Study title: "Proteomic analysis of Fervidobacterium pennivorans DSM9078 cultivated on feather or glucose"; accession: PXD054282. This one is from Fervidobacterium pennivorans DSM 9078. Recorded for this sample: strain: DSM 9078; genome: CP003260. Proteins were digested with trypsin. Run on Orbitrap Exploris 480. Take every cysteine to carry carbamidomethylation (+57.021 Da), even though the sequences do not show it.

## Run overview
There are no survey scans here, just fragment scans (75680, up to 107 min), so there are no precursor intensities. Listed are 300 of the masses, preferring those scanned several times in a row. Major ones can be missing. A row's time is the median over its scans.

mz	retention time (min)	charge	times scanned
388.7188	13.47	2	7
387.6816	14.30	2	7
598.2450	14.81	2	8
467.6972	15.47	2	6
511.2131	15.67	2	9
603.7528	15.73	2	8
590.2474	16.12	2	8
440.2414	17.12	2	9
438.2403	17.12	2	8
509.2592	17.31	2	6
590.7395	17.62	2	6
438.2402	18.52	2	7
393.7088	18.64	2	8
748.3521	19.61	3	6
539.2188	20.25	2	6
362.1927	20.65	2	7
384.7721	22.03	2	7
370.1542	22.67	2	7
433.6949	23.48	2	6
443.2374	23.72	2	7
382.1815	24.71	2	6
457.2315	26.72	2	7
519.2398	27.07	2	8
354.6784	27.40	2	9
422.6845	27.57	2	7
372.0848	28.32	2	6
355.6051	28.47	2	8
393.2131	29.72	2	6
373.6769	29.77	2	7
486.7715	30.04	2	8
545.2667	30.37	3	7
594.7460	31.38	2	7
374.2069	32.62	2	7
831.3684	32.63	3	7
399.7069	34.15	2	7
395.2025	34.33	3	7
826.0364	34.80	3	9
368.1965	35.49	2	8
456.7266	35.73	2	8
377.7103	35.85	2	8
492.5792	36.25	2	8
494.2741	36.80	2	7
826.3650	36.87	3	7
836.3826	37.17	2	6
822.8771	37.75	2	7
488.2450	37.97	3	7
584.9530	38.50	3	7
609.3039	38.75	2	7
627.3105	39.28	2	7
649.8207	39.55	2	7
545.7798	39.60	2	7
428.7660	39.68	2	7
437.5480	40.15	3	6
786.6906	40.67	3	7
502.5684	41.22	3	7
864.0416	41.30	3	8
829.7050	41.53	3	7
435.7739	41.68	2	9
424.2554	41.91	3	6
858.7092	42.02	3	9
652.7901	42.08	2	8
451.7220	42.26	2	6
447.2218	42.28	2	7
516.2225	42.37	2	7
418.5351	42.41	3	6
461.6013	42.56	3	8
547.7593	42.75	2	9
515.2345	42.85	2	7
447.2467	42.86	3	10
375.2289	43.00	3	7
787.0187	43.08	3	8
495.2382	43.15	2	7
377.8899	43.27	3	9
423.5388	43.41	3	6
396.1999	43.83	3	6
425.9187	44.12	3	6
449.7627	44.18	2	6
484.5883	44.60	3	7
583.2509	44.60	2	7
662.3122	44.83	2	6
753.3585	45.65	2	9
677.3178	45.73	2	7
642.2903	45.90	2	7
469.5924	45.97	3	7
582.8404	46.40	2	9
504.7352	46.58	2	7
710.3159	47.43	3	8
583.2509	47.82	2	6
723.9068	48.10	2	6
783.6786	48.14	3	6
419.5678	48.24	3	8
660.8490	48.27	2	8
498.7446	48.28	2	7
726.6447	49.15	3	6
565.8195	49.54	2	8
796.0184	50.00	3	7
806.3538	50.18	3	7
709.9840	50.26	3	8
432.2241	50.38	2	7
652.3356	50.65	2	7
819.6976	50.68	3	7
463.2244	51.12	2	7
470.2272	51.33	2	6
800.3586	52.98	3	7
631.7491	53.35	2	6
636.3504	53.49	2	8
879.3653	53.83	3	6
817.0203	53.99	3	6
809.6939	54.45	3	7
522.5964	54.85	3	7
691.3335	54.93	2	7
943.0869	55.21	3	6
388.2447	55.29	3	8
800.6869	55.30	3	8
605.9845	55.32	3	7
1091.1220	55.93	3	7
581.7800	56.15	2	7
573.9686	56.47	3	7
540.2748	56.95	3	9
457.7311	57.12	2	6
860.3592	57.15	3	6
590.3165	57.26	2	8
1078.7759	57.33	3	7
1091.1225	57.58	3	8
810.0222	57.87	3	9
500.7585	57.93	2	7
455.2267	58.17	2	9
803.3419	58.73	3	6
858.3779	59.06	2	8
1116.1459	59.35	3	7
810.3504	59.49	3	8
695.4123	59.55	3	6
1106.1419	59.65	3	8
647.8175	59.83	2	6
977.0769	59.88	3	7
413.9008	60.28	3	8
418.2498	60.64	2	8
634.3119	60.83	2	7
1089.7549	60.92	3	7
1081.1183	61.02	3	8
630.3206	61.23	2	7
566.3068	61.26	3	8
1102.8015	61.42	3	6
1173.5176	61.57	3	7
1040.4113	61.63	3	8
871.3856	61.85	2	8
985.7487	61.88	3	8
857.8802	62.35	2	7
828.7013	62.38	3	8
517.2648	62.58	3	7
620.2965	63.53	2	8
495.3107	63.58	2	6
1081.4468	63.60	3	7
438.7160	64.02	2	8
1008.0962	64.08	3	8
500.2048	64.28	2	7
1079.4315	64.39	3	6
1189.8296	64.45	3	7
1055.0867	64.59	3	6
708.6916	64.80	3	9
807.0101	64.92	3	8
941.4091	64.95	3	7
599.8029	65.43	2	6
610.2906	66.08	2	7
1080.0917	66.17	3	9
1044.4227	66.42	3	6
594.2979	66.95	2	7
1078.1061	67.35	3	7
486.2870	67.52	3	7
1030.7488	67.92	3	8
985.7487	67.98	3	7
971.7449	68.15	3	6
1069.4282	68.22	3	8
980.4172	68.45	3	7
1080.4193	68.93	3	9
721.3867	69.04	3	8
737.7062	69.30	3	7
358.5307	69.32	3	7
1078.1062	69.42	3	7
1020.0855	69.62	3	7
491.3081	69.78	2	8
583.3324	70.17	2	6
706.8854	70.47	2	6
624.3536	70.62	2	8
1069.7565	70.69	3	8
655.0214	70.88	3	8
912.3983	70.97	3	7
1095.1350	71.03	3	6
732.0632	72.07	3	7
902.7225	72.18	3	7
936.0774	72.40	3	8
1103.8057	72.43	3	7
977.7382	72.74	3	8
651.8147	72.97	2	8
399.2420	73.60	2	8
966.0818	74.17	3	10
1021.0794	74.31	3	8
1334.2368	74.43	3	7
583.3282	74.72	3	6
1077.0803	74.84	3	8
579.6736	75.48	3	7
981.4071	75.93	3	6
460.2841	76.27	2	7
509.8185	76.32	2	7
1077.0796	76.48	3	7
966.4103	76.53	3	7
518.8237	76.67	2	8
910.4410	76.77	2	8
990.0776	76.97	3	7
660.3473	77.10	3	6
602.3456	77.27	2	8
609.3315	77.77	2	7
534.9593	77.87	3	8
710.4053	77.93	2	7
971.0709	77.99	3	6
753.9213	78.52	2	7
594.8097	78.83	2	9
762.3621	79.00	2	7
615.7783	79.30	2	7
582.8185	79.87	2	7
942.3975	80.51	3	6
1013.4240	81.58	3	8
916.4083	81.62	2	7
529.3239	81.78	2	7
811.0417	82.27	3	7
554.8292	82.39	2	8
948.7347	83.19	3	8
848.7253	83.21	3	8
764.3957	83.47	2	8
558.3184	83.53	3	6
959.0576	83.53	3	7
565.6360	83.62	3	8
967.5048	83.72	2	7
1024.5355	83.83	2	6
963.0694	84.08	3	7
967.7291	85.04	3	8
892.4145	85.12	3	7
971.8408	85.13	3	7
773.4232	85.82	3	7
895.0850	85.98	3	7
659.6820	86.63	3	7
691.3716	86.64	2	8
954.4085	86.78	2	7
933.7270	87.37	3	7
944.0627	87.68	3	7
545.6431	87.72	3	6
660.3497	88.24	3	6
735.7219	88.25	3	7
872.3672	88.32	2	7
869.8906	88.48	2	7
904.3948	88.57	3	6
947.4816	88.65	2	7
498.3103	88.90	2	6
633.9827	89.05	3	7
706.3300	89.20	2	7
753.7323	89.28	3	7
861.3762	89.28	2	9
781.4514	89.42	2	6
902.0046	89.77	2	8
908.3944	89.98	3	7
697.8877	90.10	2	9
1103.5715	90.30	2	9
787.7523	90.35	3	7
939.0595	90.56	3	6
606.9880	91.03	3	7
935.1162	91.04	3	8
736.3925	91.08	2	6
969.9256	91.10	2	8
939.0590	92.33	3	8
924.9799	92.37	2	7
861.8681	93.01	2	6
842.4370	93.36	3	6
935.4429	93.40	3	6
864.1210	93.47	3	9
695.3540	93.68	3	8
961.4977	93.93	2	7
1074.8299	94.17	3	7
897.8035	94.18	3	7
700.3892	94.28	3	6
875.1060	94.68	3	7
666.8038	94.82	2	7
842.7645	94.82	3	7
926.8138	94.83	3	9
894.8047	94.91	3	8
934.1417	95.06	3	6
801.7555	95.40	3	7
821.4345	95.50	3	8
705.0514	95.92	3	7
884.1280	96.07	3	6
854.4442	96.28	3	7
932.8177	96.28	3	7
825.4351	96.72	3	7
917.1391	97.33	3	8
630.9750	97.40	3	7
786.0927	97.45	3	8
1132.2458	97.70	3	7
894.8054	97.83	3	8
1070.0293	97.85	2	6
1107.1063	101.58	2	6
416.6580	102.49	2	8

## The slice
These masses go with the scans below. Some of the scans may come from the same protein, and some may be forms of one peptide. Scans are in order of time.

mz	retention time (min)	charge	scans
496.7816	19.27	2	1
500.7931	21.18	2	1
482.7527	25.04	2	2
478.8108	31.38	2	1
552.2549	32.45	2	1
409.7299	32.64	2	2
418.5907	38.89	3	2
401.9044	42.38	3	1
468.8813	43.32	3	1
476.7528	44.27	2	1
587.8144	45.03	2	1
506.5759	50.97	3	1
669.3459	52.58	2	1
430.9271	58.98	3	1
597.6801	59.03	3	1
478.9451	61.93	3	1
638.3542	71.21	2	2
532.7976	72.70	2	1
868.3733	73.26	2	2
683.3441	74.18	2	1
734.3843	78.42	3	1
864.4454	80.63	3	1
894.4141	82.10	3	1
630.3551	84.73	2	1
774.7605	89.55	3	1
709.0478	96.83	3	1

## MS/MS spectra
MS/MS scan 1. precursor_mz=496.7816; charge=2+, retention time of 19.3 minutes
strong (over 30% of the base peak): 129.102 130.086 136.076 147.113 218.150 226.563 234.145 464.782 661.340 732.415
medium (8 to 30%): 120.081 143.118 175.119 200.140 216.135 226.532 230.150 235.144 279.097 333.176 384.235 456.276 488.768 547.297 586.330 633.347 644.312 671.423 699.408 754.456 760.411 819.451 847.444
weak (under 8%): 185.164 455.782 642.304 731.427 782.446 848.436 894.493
Identified fragments:
ion	m/z
y1	147.11
b5	586.33
b6	699.41
y1-H2O	129.10
y1-NH3	130.09
y2-CH4SO	230.15
a6	671.42
precursor-CH4SO^2	464.78
Top candidate: RQTLSLM[+15.9949]K (0.90)

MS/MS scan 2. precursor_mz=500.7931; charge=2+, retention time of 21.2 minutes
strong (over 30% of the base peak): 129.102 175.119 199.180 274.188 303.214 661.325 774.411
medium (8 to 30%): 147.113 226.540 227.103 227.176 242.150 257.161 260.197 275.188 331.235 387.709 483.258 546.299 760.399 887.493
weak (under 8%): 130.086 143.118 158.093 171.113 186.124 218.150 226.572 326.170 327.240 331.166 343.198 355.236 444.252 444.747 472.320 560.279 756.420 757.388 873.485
Identified fragments:
ion	m/z
y1	175.12
y2	303.21
y4	546.30
y5	661.33
y5^2	331.17
y6	774.41
y6^2	387.71
y7	887.49
y7^2	444.25
b2	227.18
y1-NH3	158.09
y6-NH3	757.39
a2	199.18
Top candidate: IILDQDKR (0.99)

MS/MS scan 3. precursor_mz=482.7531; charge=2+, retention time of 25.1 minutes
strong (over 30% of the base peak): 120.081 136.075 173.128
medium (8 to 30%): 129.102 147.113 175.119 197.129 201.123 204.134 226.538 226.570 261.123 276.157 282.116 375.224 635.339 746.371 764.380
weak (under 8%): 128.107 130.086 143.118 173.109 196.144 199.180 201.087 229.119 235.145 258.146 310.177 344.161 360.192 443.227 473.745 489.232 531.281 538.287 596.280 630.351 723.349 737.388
Identified fragments:
ion	m/z
y1	147.11
y2	276.16
y3	375.22
y4	538.29
y5	635.34
y6	764.38
b2	201.12
y1-H2O	129.10
y1-NH3	130.09
y2-H2O	258.15
y6-H2O	746.37
a2	173.13
precursor-H2O^2	473.75
VE internal	229.12
PY internal	261.12
PYV internal	360.19
VEPY internal	489.23
immonium Y	136.08
Top candidate: TVEPYVEK (0.99)

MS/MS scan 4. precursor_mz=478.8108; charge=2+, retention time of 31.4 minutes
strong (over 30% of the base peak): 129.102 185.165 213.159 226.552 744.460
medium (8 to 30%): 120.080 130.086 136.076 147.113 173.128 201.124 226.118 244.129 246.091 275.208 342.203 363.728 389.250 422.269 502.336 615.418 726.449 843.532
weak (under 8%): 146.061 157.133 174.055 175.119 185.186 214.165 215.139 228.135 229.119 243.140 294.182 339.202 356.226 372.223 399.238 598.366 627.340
Identified fragments:
ion	m/z
y1	147.11
y2	275.21
y3	389.25
y4	502.34
y5	615.42
y6	744.46
y7	843.53
y7^2	422.27
b2	213.16
b3	342.20
y1-H2O	129.10
y1-NH3	130.09
y3-NH3	372.22
y6-H2O	726.45
y6-H2O^2	363.73
a2	185.17
VE-CO internal	201.12
LN internal	228.14
VE internal	229.12
Top candidate: LVELLNKK (0.99)

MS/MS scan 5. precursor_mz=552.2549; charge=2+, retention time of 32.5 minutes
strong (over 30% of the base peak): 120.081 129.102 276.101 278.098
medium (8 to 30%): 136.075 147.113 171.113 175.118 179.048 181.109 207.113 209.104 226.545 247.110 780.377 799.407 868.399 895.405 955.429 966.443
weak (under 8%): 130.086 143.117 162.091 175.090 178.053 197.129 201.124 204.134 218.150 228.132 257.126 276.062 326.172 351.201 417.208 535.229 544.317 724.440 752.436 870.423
Identified fragments:
ion	m/z
y1	175.12
y6	780.38
y7	895.41
y8	966.44
b2	209.10
a2	181.11
FWNS internal	535.23
immonium F	120.08
Top candidate: HADFWNSAR (0.99)

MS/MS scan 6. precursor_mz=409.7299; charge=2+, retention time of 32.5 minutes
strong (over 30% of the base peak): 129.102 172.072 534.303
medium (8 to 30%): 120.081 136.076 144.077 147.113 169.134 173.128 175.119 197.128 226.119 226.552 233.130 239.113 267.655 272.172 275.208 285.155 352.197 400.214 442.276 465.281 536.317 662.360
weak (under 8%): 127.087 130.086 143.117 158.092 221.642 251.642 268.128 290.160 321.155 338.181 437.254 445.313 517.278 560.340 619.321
Identified fragments:
ion	m/z
y1	175.12
y2	338.18
y3	437.25
y4	534.30
y4^2	267.66
b2	172.07
b3	285.16
y1-NH3	158.09
y2-NH3	321.16
y4-NH3	517.28
b3-NH3	268.13
a2	144.08
PV-CO internal	169.13
PV internal	197.13
immonium Y	136.08
Top candidate: NGIPVYR (0.98)

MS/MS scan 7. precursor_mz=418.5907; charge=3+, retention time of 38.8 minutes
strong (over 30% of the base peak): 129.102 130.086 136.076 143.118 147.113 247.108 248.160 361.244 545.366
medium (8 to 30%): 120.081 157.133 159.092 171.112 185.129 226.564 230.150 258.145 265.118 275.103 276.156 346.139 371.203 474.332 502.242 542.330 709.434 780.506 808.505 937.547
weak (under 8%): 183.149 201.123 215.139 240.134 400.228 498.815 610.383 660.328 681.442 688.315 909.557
Identified fragments:
ion	m/z
y1	147.11
y2	276.16
y9^2	498.82
y10^2	542.33
b2	171.11
b3	258.15
y1-H2O	129.10
y1-NH3	130.09
b3-H2O	240.13
a2	143.12
a3	230.15
SGVR internal	400.23
Top candidate: GLSGVRPIVVEK (0.70)

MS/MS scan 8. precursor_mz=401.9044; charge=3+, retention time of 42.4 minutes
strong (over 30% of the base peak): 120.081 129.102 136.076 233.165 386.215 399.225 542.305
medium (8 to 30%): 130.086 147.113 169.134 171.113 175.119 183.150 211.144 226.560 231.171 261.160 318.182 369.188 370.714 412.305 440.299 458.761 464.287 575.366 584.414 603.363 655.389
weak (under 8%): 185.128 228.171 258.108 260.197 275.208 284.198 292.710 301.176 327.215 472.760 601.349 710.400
Identified fragments:
ion	m/z
y1	147.11
y2	260.20
y4	464.29
y5	601.35
y5^2	301.18
b3	327.22
b4	440.30
b5	603.36
b6^2	370.71
b7^2	399.23
b8^2	472.76
y1-H2O	129.10
y1-NH3	130.09
a4	412.31
a5	575.37
LGL internal	284.20
immonium F	120.08
immonium Y	136.08
Top candidate: RLGLYHGFLK (0.99)
Likely interfering peptide: FIGVPGGR (2+), giving y1 175.12, b2 261.16, b3 318.18, y4 386.22, y6 542.31, y7 655.39

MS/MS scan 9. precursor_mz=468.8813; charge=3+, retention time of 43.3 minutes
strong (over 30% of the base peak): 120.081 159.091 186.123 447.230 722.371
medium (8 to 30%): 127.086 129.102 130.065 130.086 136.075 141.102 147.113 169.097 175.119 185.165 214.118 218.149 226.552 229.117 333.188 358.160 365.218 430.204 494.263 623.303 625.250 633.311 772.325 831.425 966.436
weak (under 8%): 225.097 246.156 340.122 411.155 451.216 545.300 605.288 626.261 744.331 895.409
Compared with scan 5, the neutral mass is about 301.13 Da heavier. Recurring here: that scan's y1, y7 and y8.
Identified fragments:
ion	m/z
y1	175.12
y2	246.16
y3	333.19
y4	447.23
y5	633.31
y7	895.41
y8	966.44
b7	772.33
y4-NH3	430.20
a7	744.33
immonium F	120.08
immonium W	159.09
Top candidate: VDSHADFWNSAR (0.99)

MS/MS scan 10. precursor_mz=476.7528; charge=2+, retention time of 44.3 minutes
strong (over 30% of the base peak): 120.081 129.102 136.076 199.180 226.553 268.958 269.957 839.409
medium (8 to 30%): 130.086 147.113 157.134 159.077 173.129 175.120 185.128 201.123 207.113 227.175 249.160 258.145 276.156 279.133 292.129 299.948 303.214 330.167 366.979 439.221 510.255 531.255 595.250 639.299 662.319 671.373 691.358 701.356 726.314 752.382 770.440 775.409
Identified fragments:
ion	m/z
y1	147.11
y2	276.16
y3	439.22
y4	510.26
y5	639.30
y6	752.38
y7	839.41
b2	201.12
y1-H2O	129.10
y1-NH3	130.09
y2-H2O	258.15
a2	173.13
SLE internal	330.17
immonium Y	136.08
Top candidate: ISLEAYEK (0.99)

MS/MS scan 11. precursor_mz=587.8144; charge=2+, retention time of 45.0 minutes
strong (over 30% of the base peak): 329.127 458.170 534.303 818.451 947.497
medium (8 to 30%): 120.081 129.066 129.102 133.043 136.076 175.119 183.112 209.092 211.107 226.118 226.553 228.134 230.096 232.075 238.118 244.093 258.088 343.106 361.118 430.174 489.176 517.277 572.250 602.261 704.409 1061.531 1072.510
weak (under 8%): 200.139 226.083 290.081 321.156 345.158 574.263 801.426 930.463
Identified fragments:
ion	m/z
y1	175.12
y4	534.30
y6	704.41
y7	818.45
y8	947.50
y9	1061.53
b2	228.13
y2-NH3	321.16
y4-NH3	517.28
y7-NH3	801.43
y8-NH3	930.46
b2-NH3	211.11
a2	200.14
NE-H2O internal	226.08
NE internal	244.09
immonium Y	136.08
Top candidate: INENGIPVYR (0.99)

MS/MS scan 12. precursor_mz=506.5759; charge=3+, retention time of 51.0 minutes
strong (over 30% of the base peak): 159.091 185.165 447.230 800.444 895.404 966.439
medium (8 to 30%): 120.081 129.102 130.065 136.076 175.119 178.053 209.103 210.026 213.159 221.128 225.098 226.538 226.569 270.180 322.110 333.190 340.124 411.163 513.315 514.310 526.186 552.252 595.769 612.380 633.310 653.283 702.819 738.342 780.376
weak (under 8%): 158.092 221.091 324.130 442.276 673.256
Against scan 9, the neutral mass is about 113.08 Da heavier. Recurring here: scan 9's y1, y3, y4, y5, y7 and y8.
Identified fragments:
ion	m/z
y1	175.12
y3	333.19
y4	447.23
y5	633.31
y6	780.38
y7	895.40
y8	966.44
y9^2	552.25
y10^2	595.77
y11^2	653.28
y12^2	702.82
b2	213.16
b7	738.34
y1-NH3	158.09
a2	185.17
HA internal	209.10
SH internal	225.10
HAD internal	324.13
DSH internal	340.12
DSHA internal	411.16
immonium F	120.08
immonium W	159.09
Top candidate: LVDSHADFWNSAR (0.99)

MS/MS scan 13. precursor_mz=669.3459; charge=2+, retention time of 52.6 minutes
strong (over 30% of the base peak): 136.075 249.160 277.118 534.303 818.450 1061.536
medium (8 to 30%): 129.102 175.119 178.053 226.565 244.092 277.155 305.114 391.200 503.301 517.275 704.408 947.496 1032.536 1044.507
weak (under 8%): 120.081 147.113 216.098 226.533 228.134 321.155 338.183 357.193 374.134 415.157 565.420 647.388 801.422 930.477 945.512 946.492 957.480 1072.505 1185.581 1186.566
Relative to scan 11, the neutral mass is about 163.06 Da heavier. The peaks in common include scan 11's y1, y4, y6, y7, y8 and y9. Shifted by that mass: scan 11's b2 to 391.20 (b3 here).
Identified fragments:
ion	m/z
y1	175.12
y2	338.18
y4	534.30
y5	647.39
y6	704.41
y7	818.45
y8	947.50
y9	1061.54
b2	277.16
b3	391.20
y2-NH3	321.16
y4-NH3	517.28
y7-NH3	801.42
y8-NH3	930.48
y9-NH3	1044.51
a2	249.16
NE-CO internal	216.10
IN internal	228.13
NE internal	244.09
NENG internal	415.16
immonium Y	136.08
Top candidate: YINENGIPVYR (0.99)

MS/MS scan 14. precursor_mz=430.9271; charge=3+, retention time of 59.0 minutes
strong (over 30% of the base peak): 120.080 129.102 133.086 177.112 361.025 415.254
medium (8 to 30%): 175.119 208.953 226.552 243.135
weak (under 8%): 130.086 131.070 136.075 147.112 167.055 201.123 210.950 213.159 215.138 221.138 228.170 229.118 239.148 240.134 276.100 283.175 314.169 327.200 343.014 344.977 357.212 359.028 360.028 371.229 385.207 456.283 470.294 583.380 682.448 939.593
Identified fragments:
ion	m/z
b2	228.17
b3	357.21
b4	456.28
b6	682.45
b8	939.59
b8^2	470.29
immonium F	120.08
Top candidate: VKEVILKEVFS (0.98)

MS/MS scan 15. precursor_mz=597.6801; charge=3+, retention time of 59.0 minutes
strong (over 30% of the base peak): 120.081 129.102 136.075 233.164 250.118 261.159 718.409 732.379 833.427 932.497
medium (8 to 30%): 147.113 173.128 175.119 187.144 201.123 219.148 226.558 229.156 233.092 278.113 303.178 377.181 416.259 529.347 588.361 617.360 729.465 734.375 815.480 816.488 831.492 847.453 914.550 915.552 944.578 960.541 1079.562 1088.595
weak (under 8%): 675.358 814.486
Identified fragments:
ion	m/z
y1	147.11
y6	617.36
y7	718.41
y8	831.49
y9	944.58
b6	734.38
b7	847.45
b8	960.54
y1-H2O	129.10
immonium F	120.08
Top candidate: IKESEFLIITGGKIDK (0.90)
Likely interfering peptide: IFVTGCLVQR (2+), giving y1 175.12, b2 261.16, y2 303.18, y5 675.36, y6 732.38, y7 833.43, y8 932.50, y9 1079.56

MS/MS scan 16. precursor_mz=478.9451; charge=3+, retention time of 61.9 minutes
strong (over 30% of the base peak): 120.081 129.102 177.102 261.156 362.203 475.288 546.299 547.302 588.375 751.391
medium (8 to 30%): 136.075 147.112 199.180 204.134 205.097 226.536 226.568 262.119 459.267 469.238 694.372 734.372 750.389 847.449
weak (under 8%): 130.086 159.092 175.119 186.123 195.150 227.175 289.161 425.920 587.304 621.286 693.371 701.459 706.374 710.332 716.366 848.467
Compared with scan 15, the neutral mass is about 356.20 Da lighter. Recurring here: that scan's b6, b7 and y1. Moved by the same mass: scan 15's y6 to 261.16 (y3 here), y7 to 362.20 (y4 here), y8 to 475.29 (y5 here), y9 to 588.38 (y6 here).
Identified fragments:
ion	m/z
y1	147.11
y2	204.13
y3	261.16
y4	362.20
y5	475.29
y6	588.38
y7	701.46
b5	587.30
b6	734.37
b7	847.45
y1-H2O	129.10
y1-NH3	130.09
y2-H2O	186.12
b6-H2O	716.37
a6	706.37
LI-CO internal	199.18
LI internal	227.18
immonium F	120.08
Top candidate: IKESEFLIITGGK (0.99)

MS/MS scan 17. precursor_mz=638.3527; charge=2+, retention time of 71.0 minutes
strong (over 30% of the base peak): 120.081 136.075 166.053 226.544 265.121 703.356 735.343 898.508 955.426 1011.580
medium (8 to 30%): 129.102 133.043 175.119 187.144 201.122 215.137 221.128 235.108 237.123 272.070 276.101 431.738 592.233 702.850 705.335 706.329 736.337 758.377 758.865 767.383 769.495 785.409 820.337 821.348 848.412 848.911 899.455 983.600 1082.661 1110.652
Identified fragments:
ion	m/z
y1	166.05
y2	265.12
b7	785.41
b8	898.51
b9	1011.58
b10	1110.65
y2-CH4SO	201.12
a10	1082.66
Top candidate: IADSRIELLVM[+15.9949] (0.65)

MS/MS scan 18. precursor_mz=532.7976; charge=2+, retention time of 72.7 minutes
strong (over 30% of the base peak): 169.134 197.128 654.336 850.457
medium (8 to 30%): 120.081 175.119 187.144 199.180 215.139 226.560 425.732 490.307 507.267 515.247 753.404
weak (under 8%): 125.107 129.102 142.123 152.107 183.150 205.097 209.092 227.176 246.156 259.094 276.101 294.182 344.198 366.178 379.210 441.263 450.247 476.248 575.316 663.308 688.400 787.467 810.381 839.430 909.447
Identified fragments:
ion	m/z
y1	175.12
y3	379.21
y4	450.25
y5	507.27
y6	654.34
y7	753.40
y8	850.46
y8^2	425.73
b2	215.14
b2-H2O	197.13
b3-H2O	294.18
a2	187.14
FG internal	205.10
PVF internal	344.20
immonium F	120.08
Top candidate: LTPVFGAFGR (0.99)
Likely interfering peptide: HIDPEAFVIVTEAR (3+), giving y2 246.16, b3 366.18, y4 476.25, y5 575.32, b6 663.31, y6 688.40, y7 787.47, b7 810.38, b8 909.45

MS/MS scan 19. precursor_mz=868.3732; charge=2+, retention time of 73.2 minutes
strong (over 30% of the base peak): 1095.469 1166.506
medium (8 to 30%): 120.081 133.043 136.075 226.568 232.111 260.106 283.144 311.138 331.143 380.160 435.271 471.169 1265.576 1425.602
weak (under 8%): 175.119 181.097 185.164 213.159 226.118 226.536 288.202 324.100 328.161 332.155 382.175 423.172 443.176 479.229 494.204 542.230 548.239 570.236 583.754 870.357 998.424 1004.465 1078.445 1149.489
Identified fragments:
ion	m/z
y1	175.12
y2	288.20
y3	435.27
y6	870.36
y7	998.42
y8	1095.47
y8^2	548.24
y9	1166.51
y9^2	583.75
y10	1265.58
y11	1425.60
b2	311.14
b3	471.17
b4	570.24
y8-NH3	1078.45
y9-NH3	1149.49
a2	283.14
a3	443.18
PQ internal	226.12
CV-CO internal	232.11
CV internal	260.11
YC internal	324.10
CVA internal	331.14
YCVA internal	494.20
immonium F	120.08
immonium C(cam)	133.04
immonium Y	136.08
Top candidate: FYCVAPQCCDFLR (0.99)

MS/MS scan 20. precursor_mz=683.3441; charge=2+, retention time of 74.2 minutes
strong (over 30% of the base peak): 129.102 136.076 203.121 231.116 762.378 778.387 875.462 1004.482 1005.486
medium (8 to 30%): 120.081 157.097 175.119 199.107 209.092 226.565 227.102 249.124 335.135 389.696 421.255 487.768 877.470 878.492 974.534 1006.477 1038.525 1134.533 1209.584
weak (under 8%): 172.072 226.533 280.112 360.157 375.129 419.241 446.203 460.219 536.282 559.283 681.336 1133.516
Identified fragments:
ion	m/z
y1	175.12
y3	421.26
y4	536.28
y6	762.38
y7	875.46
y8	1038.53
y10	1209.58
b2	157.10
a2	129.10
GNY internal	335.14
immonium F	120.08
immonium Y	136.08
Top candidate: GVGNYLPEDFVR (0.99)

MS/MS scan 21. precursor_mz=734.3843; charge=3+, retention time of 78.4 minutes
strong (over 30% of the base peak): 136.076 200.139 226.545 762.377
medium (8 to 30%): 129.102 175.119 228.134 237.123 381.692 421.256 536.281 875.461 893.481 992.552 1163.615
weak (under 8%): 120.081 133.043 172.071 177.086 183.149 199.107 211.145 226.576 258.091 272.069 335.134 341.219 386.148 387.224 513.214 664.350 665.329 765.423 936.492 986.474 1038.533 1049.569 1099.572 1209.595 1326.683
Compared with scan 20, the neutral mass is about 835.46 Da heavier. The peaks in common include scan 20's y1, y3, y4, y6, y7, y8 and y10. Moved by the same mass: that scan's b2 to 992.55 (b10 here).
Identified fragments:
ion	m/z
y1	175.12
y3	421.26
y4	536.28
y5	665.33
y6	762.38
y6^2	381.69
y7	875.46
y8	1038.53
y10	1209.60
b2	228.13
b3	341.22
b7	765.42
b9	893.48
b10	992.55
b11	1049.57
b12	1163.62
b13	1326.68
a2	200.14
GN internal	172.07
LP-CO internal	183.15
LP internal	211.15
GNY internal	335.13
immonium F	120.08
immonium Y	136.08
Top candidate: NIILSHSAGVGNYLPEDFVR (0.99)

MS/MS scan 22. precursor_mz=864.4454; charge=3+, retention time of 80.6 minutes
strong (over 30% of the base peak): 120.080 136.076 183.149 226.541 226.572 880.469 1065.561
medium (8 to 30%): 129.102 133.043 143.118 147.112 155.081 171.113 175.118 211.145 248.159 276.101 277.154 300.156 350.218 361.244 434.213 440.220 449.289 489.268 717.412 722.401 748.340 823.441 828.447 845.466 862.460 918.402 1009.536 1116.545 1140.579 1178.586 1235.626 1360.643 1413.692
Identified fragments:
ion	m/z
y1	147.11
y2	248.16
y3	361.24
y6	717.41
y7	845.47
y9	1065.56
b3	350.22
b4	449.29
b6	722.40
b7	823.44
b8	880.47
b9^2	489.27
b10	1140.58
b13	1413.69
y1-H2O	129.10
y7-NH3	828.45
b8-H2O	862.46
GL-CO internal	143.12
GP internal	155.08
GL internal	171.11
immonium C(cam)	133.04
immonium Y	136.08
Top candidate: IVHVCLTGPYTDGLGYQENLLTK (0.99)

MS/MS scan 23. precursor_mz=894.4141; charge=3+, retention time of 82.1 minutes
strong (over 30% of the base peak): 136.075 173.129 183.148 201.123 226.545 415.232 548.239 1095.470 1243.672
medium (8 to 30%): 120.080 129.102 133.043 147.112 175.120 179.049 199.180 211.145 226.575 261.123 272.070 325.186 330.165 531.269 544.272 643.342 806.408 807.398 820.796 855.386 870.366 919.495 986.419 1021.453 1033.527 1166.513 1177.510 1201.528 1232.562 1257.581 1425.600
Against scan 19, this peptide measures about 945.49 Da heavier. Recurring here: that scan's y1, y6, y8, y8^2, y9 and y11.
Identified fragments:
ion	m/z
y1	175.12
y6	870.37
y8	1095.47
y8^2	548.24
y9	1166.51
y11	1425.60
b2	201.12
b3	330.17
y19-NH3^2	1232.56
a2	173.13
PY internal	261.12
immonium F	120.08
immonium C(cam)	133.04
immonium Y	136.08
Top candidate: TVEPYVEKFYCVAPQCCDFLR (0.90)

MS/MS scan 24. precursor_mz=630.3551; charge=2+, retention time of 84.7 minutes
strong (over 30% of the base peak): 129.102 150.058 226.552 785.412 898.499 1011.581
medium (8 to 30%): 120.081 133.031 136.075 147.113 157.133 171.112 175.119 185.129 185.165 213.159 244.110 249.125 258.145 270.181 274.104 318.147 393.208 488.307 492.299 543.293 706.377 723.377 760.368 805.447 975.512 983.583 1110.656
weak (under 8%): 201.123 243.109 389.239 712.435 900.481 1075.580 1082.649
Identified fragments:
ion	m/z
y1	150.06
y2	249.13
y9	1075.58
b2	185.13
b5	543.29
b7	785.41
b7^2	393.21
b8	898.50
b9	1011.58
b10	1110.66
a2	157.13
a9	983.58
a10	1082.65
LV-CO internal	185.17
LV internal	213.16
ADS internal	274.10
Top candidate: IADSRIELLVM (0.99)

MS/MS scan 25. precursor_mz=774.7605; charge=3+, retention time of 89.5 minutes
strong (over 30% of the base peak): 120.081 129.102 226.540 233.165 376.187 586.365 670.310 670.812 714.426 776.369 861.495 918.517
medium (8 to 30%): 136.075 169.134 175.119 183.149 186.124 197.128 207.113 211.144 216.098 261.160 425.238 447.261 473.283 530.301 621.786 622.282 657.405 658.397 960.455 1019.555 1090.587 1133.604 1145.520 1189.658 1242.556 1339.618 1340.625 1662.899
Identified fragments:
ion	m/z
y1	175.12
y4	473.28
y5	586.37
y6	657.41
y7	714.43
y8	861.50
y9	918.52
y10	1019.56
y11	1133.60
y16	1662.90
b2	261.16
b3	376.19
b10	1090.59
b11	1189.66
a2	233.17
PI-CO internal	183.15
GK internal	186.12
PI internal	211.14
NT internal	216.10
PIYGV internal	530.30
immonium F	120.08
immonium Y	136.08
Top candidate: FLDVGKPIYGVNTGFGALANIR (0.99)

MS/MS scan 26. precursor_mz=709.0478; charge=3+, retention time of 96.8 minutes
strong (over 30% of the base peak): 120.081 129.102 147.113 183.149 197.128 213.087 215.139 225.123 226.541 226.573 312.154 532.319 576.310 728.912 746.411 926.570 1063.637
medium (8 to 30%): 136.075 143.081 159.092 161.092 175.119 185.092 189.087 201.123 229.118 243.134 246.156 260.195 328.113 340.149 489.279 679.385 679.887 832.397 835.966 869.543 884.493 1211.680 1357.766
Identified fragments:
ion	m/z
y1	147.11
y2	260.20
y8	869.54
y9	926.57
y10	1063.64
y10^2	532.32
y12	1357.77
y12^2	679.39
y13^2	728.91
y15^2	835.97
y16^2	884.49
b2	243.13
y1-H2O	129.10
b2-H2O	225.12
b3-H2O	340.15
b15-H2O^2	832.40
a2	215.14
DP-CO internal	185.09
SL internal	201.12
DP internal	213.09
LD internal	229.12
PDV internal	312.15
DPD internal	328.11
immonium F	120.08
y12^2 13C	679.89
Top candidate: ELDPDVVFFHGPQSLALLK (0.99)

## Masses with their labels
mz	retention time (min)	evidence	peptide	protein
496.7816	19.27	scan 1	RQTLSLM[+15.9949]K	Glycosyltransferase (H9U9S8)
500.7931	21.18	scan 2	IILDQDKR	Glycosyltransferase (H9U9S8)
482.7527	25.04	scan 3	TVEPYVEK	Glycosyltransferase (H9U9S8)
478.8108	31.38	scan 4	LVELLNKK	Histidine ammonia-lyase (H9UAG5)
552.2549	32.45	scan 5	HADFWNSAR	Glycosyltransferase (H9U9S8)
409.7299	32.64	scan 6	NGIPVYR	Glycosyltransferase (H9U9S8)
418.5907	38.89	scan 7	GLSGVRPIVVEK (uncertain)	Histidine ammonia-lyase (H9UAG5), if the peptide is right
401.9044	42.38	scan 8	RLGLYHGFLK	Glycosyltransferase (H9U9S8)
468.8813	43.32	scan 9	VDSHADFWNSAR	Glycosyltransferase (H9U9S8)
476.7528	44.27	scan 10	ISLEAYEK	Histidine ammonia-lyase (H9UAG5)
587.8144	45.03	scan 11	INENGIPVYR	Glycosyltransferase (H9U9S8)
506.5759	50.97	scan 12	LVDSHADFWNSAR	Glycosyltransferase (H9U9S8)
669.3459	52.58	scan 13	YINENGIPVYR	Glycosyltransferase (H9U9S8)
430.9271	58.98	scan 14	VKEVILKEVFS	Histidine ammonia-lyase (H9UAG5)
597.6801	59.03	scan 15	IKESEFLIITGGKIDK	Glycosyltransferase (H9U9S8)
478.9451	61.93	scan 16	IKESEFLIITGGK	Glycosyltransferase (H9U9S8)
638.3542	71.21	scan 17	IADSRIELLVM[+15.9949] (uncertain)	Glycosyltransferase (H9U9S8), if the peptide is right
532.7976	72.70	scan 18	LTPVFGAFGR	Glycosyltransferase (H9U9S8)
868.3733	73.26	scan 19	FYCVAPQCCDFLR	Glycosyltransferase (H9U9S8)
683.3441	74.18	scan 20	GVGNYLPEDFVR	Histidine ammonia-lyase (H9UAG5)
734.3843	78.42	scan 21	NIILSHSAGVGNYLPEDFVR	Histidine ammonia-lyase (H9UAG5)
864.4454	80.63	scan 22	IVHVCLTGPYTDGLGYQENLLTK	Glycosyltransferase (H9U9S8)
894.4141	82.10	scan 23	TVEPYVEKFYCVAPQCCDFLR	Glycosyltransferase (H9U9S8)
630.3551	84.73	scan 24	IADSRIELLVM	Glycosyltransferase (H9U9S8)
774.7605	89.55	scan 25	FLDVGKPIYGVNTGFGALANIR	Histidine ammonia-lyase (H9UAG5)
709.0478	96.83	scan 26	ELDPDVVFFHGPQSLALLK	Glycosyltransferase (H9U9S8)

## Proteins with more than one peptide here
- Scans 1, 2, 3, 5, 6, 8, 9, 11, 12, 13, 15, 16, 18, 19, 22, 23, 24 and 26: 18 peptides of Glycosyltransferase (Ferpe_0109, H9U9S8). These scans cover residues 3-25, 58-88, 92-110, 125-137, 156-176, 181-191, 198-205, 218-233 and 236-243 of its 401 residues. Scan 17 may belong here too.
- Scans 4, 10, 14, 20, 21 and 25: 6 peptides of Histidine ammonia-lyase (Ferpe_0368, H9UAG5). These scans cover residues 36-43, 54-75, 87-106, 131-138 and 491-501 of its 501 residues. Scan 7 may belong here too.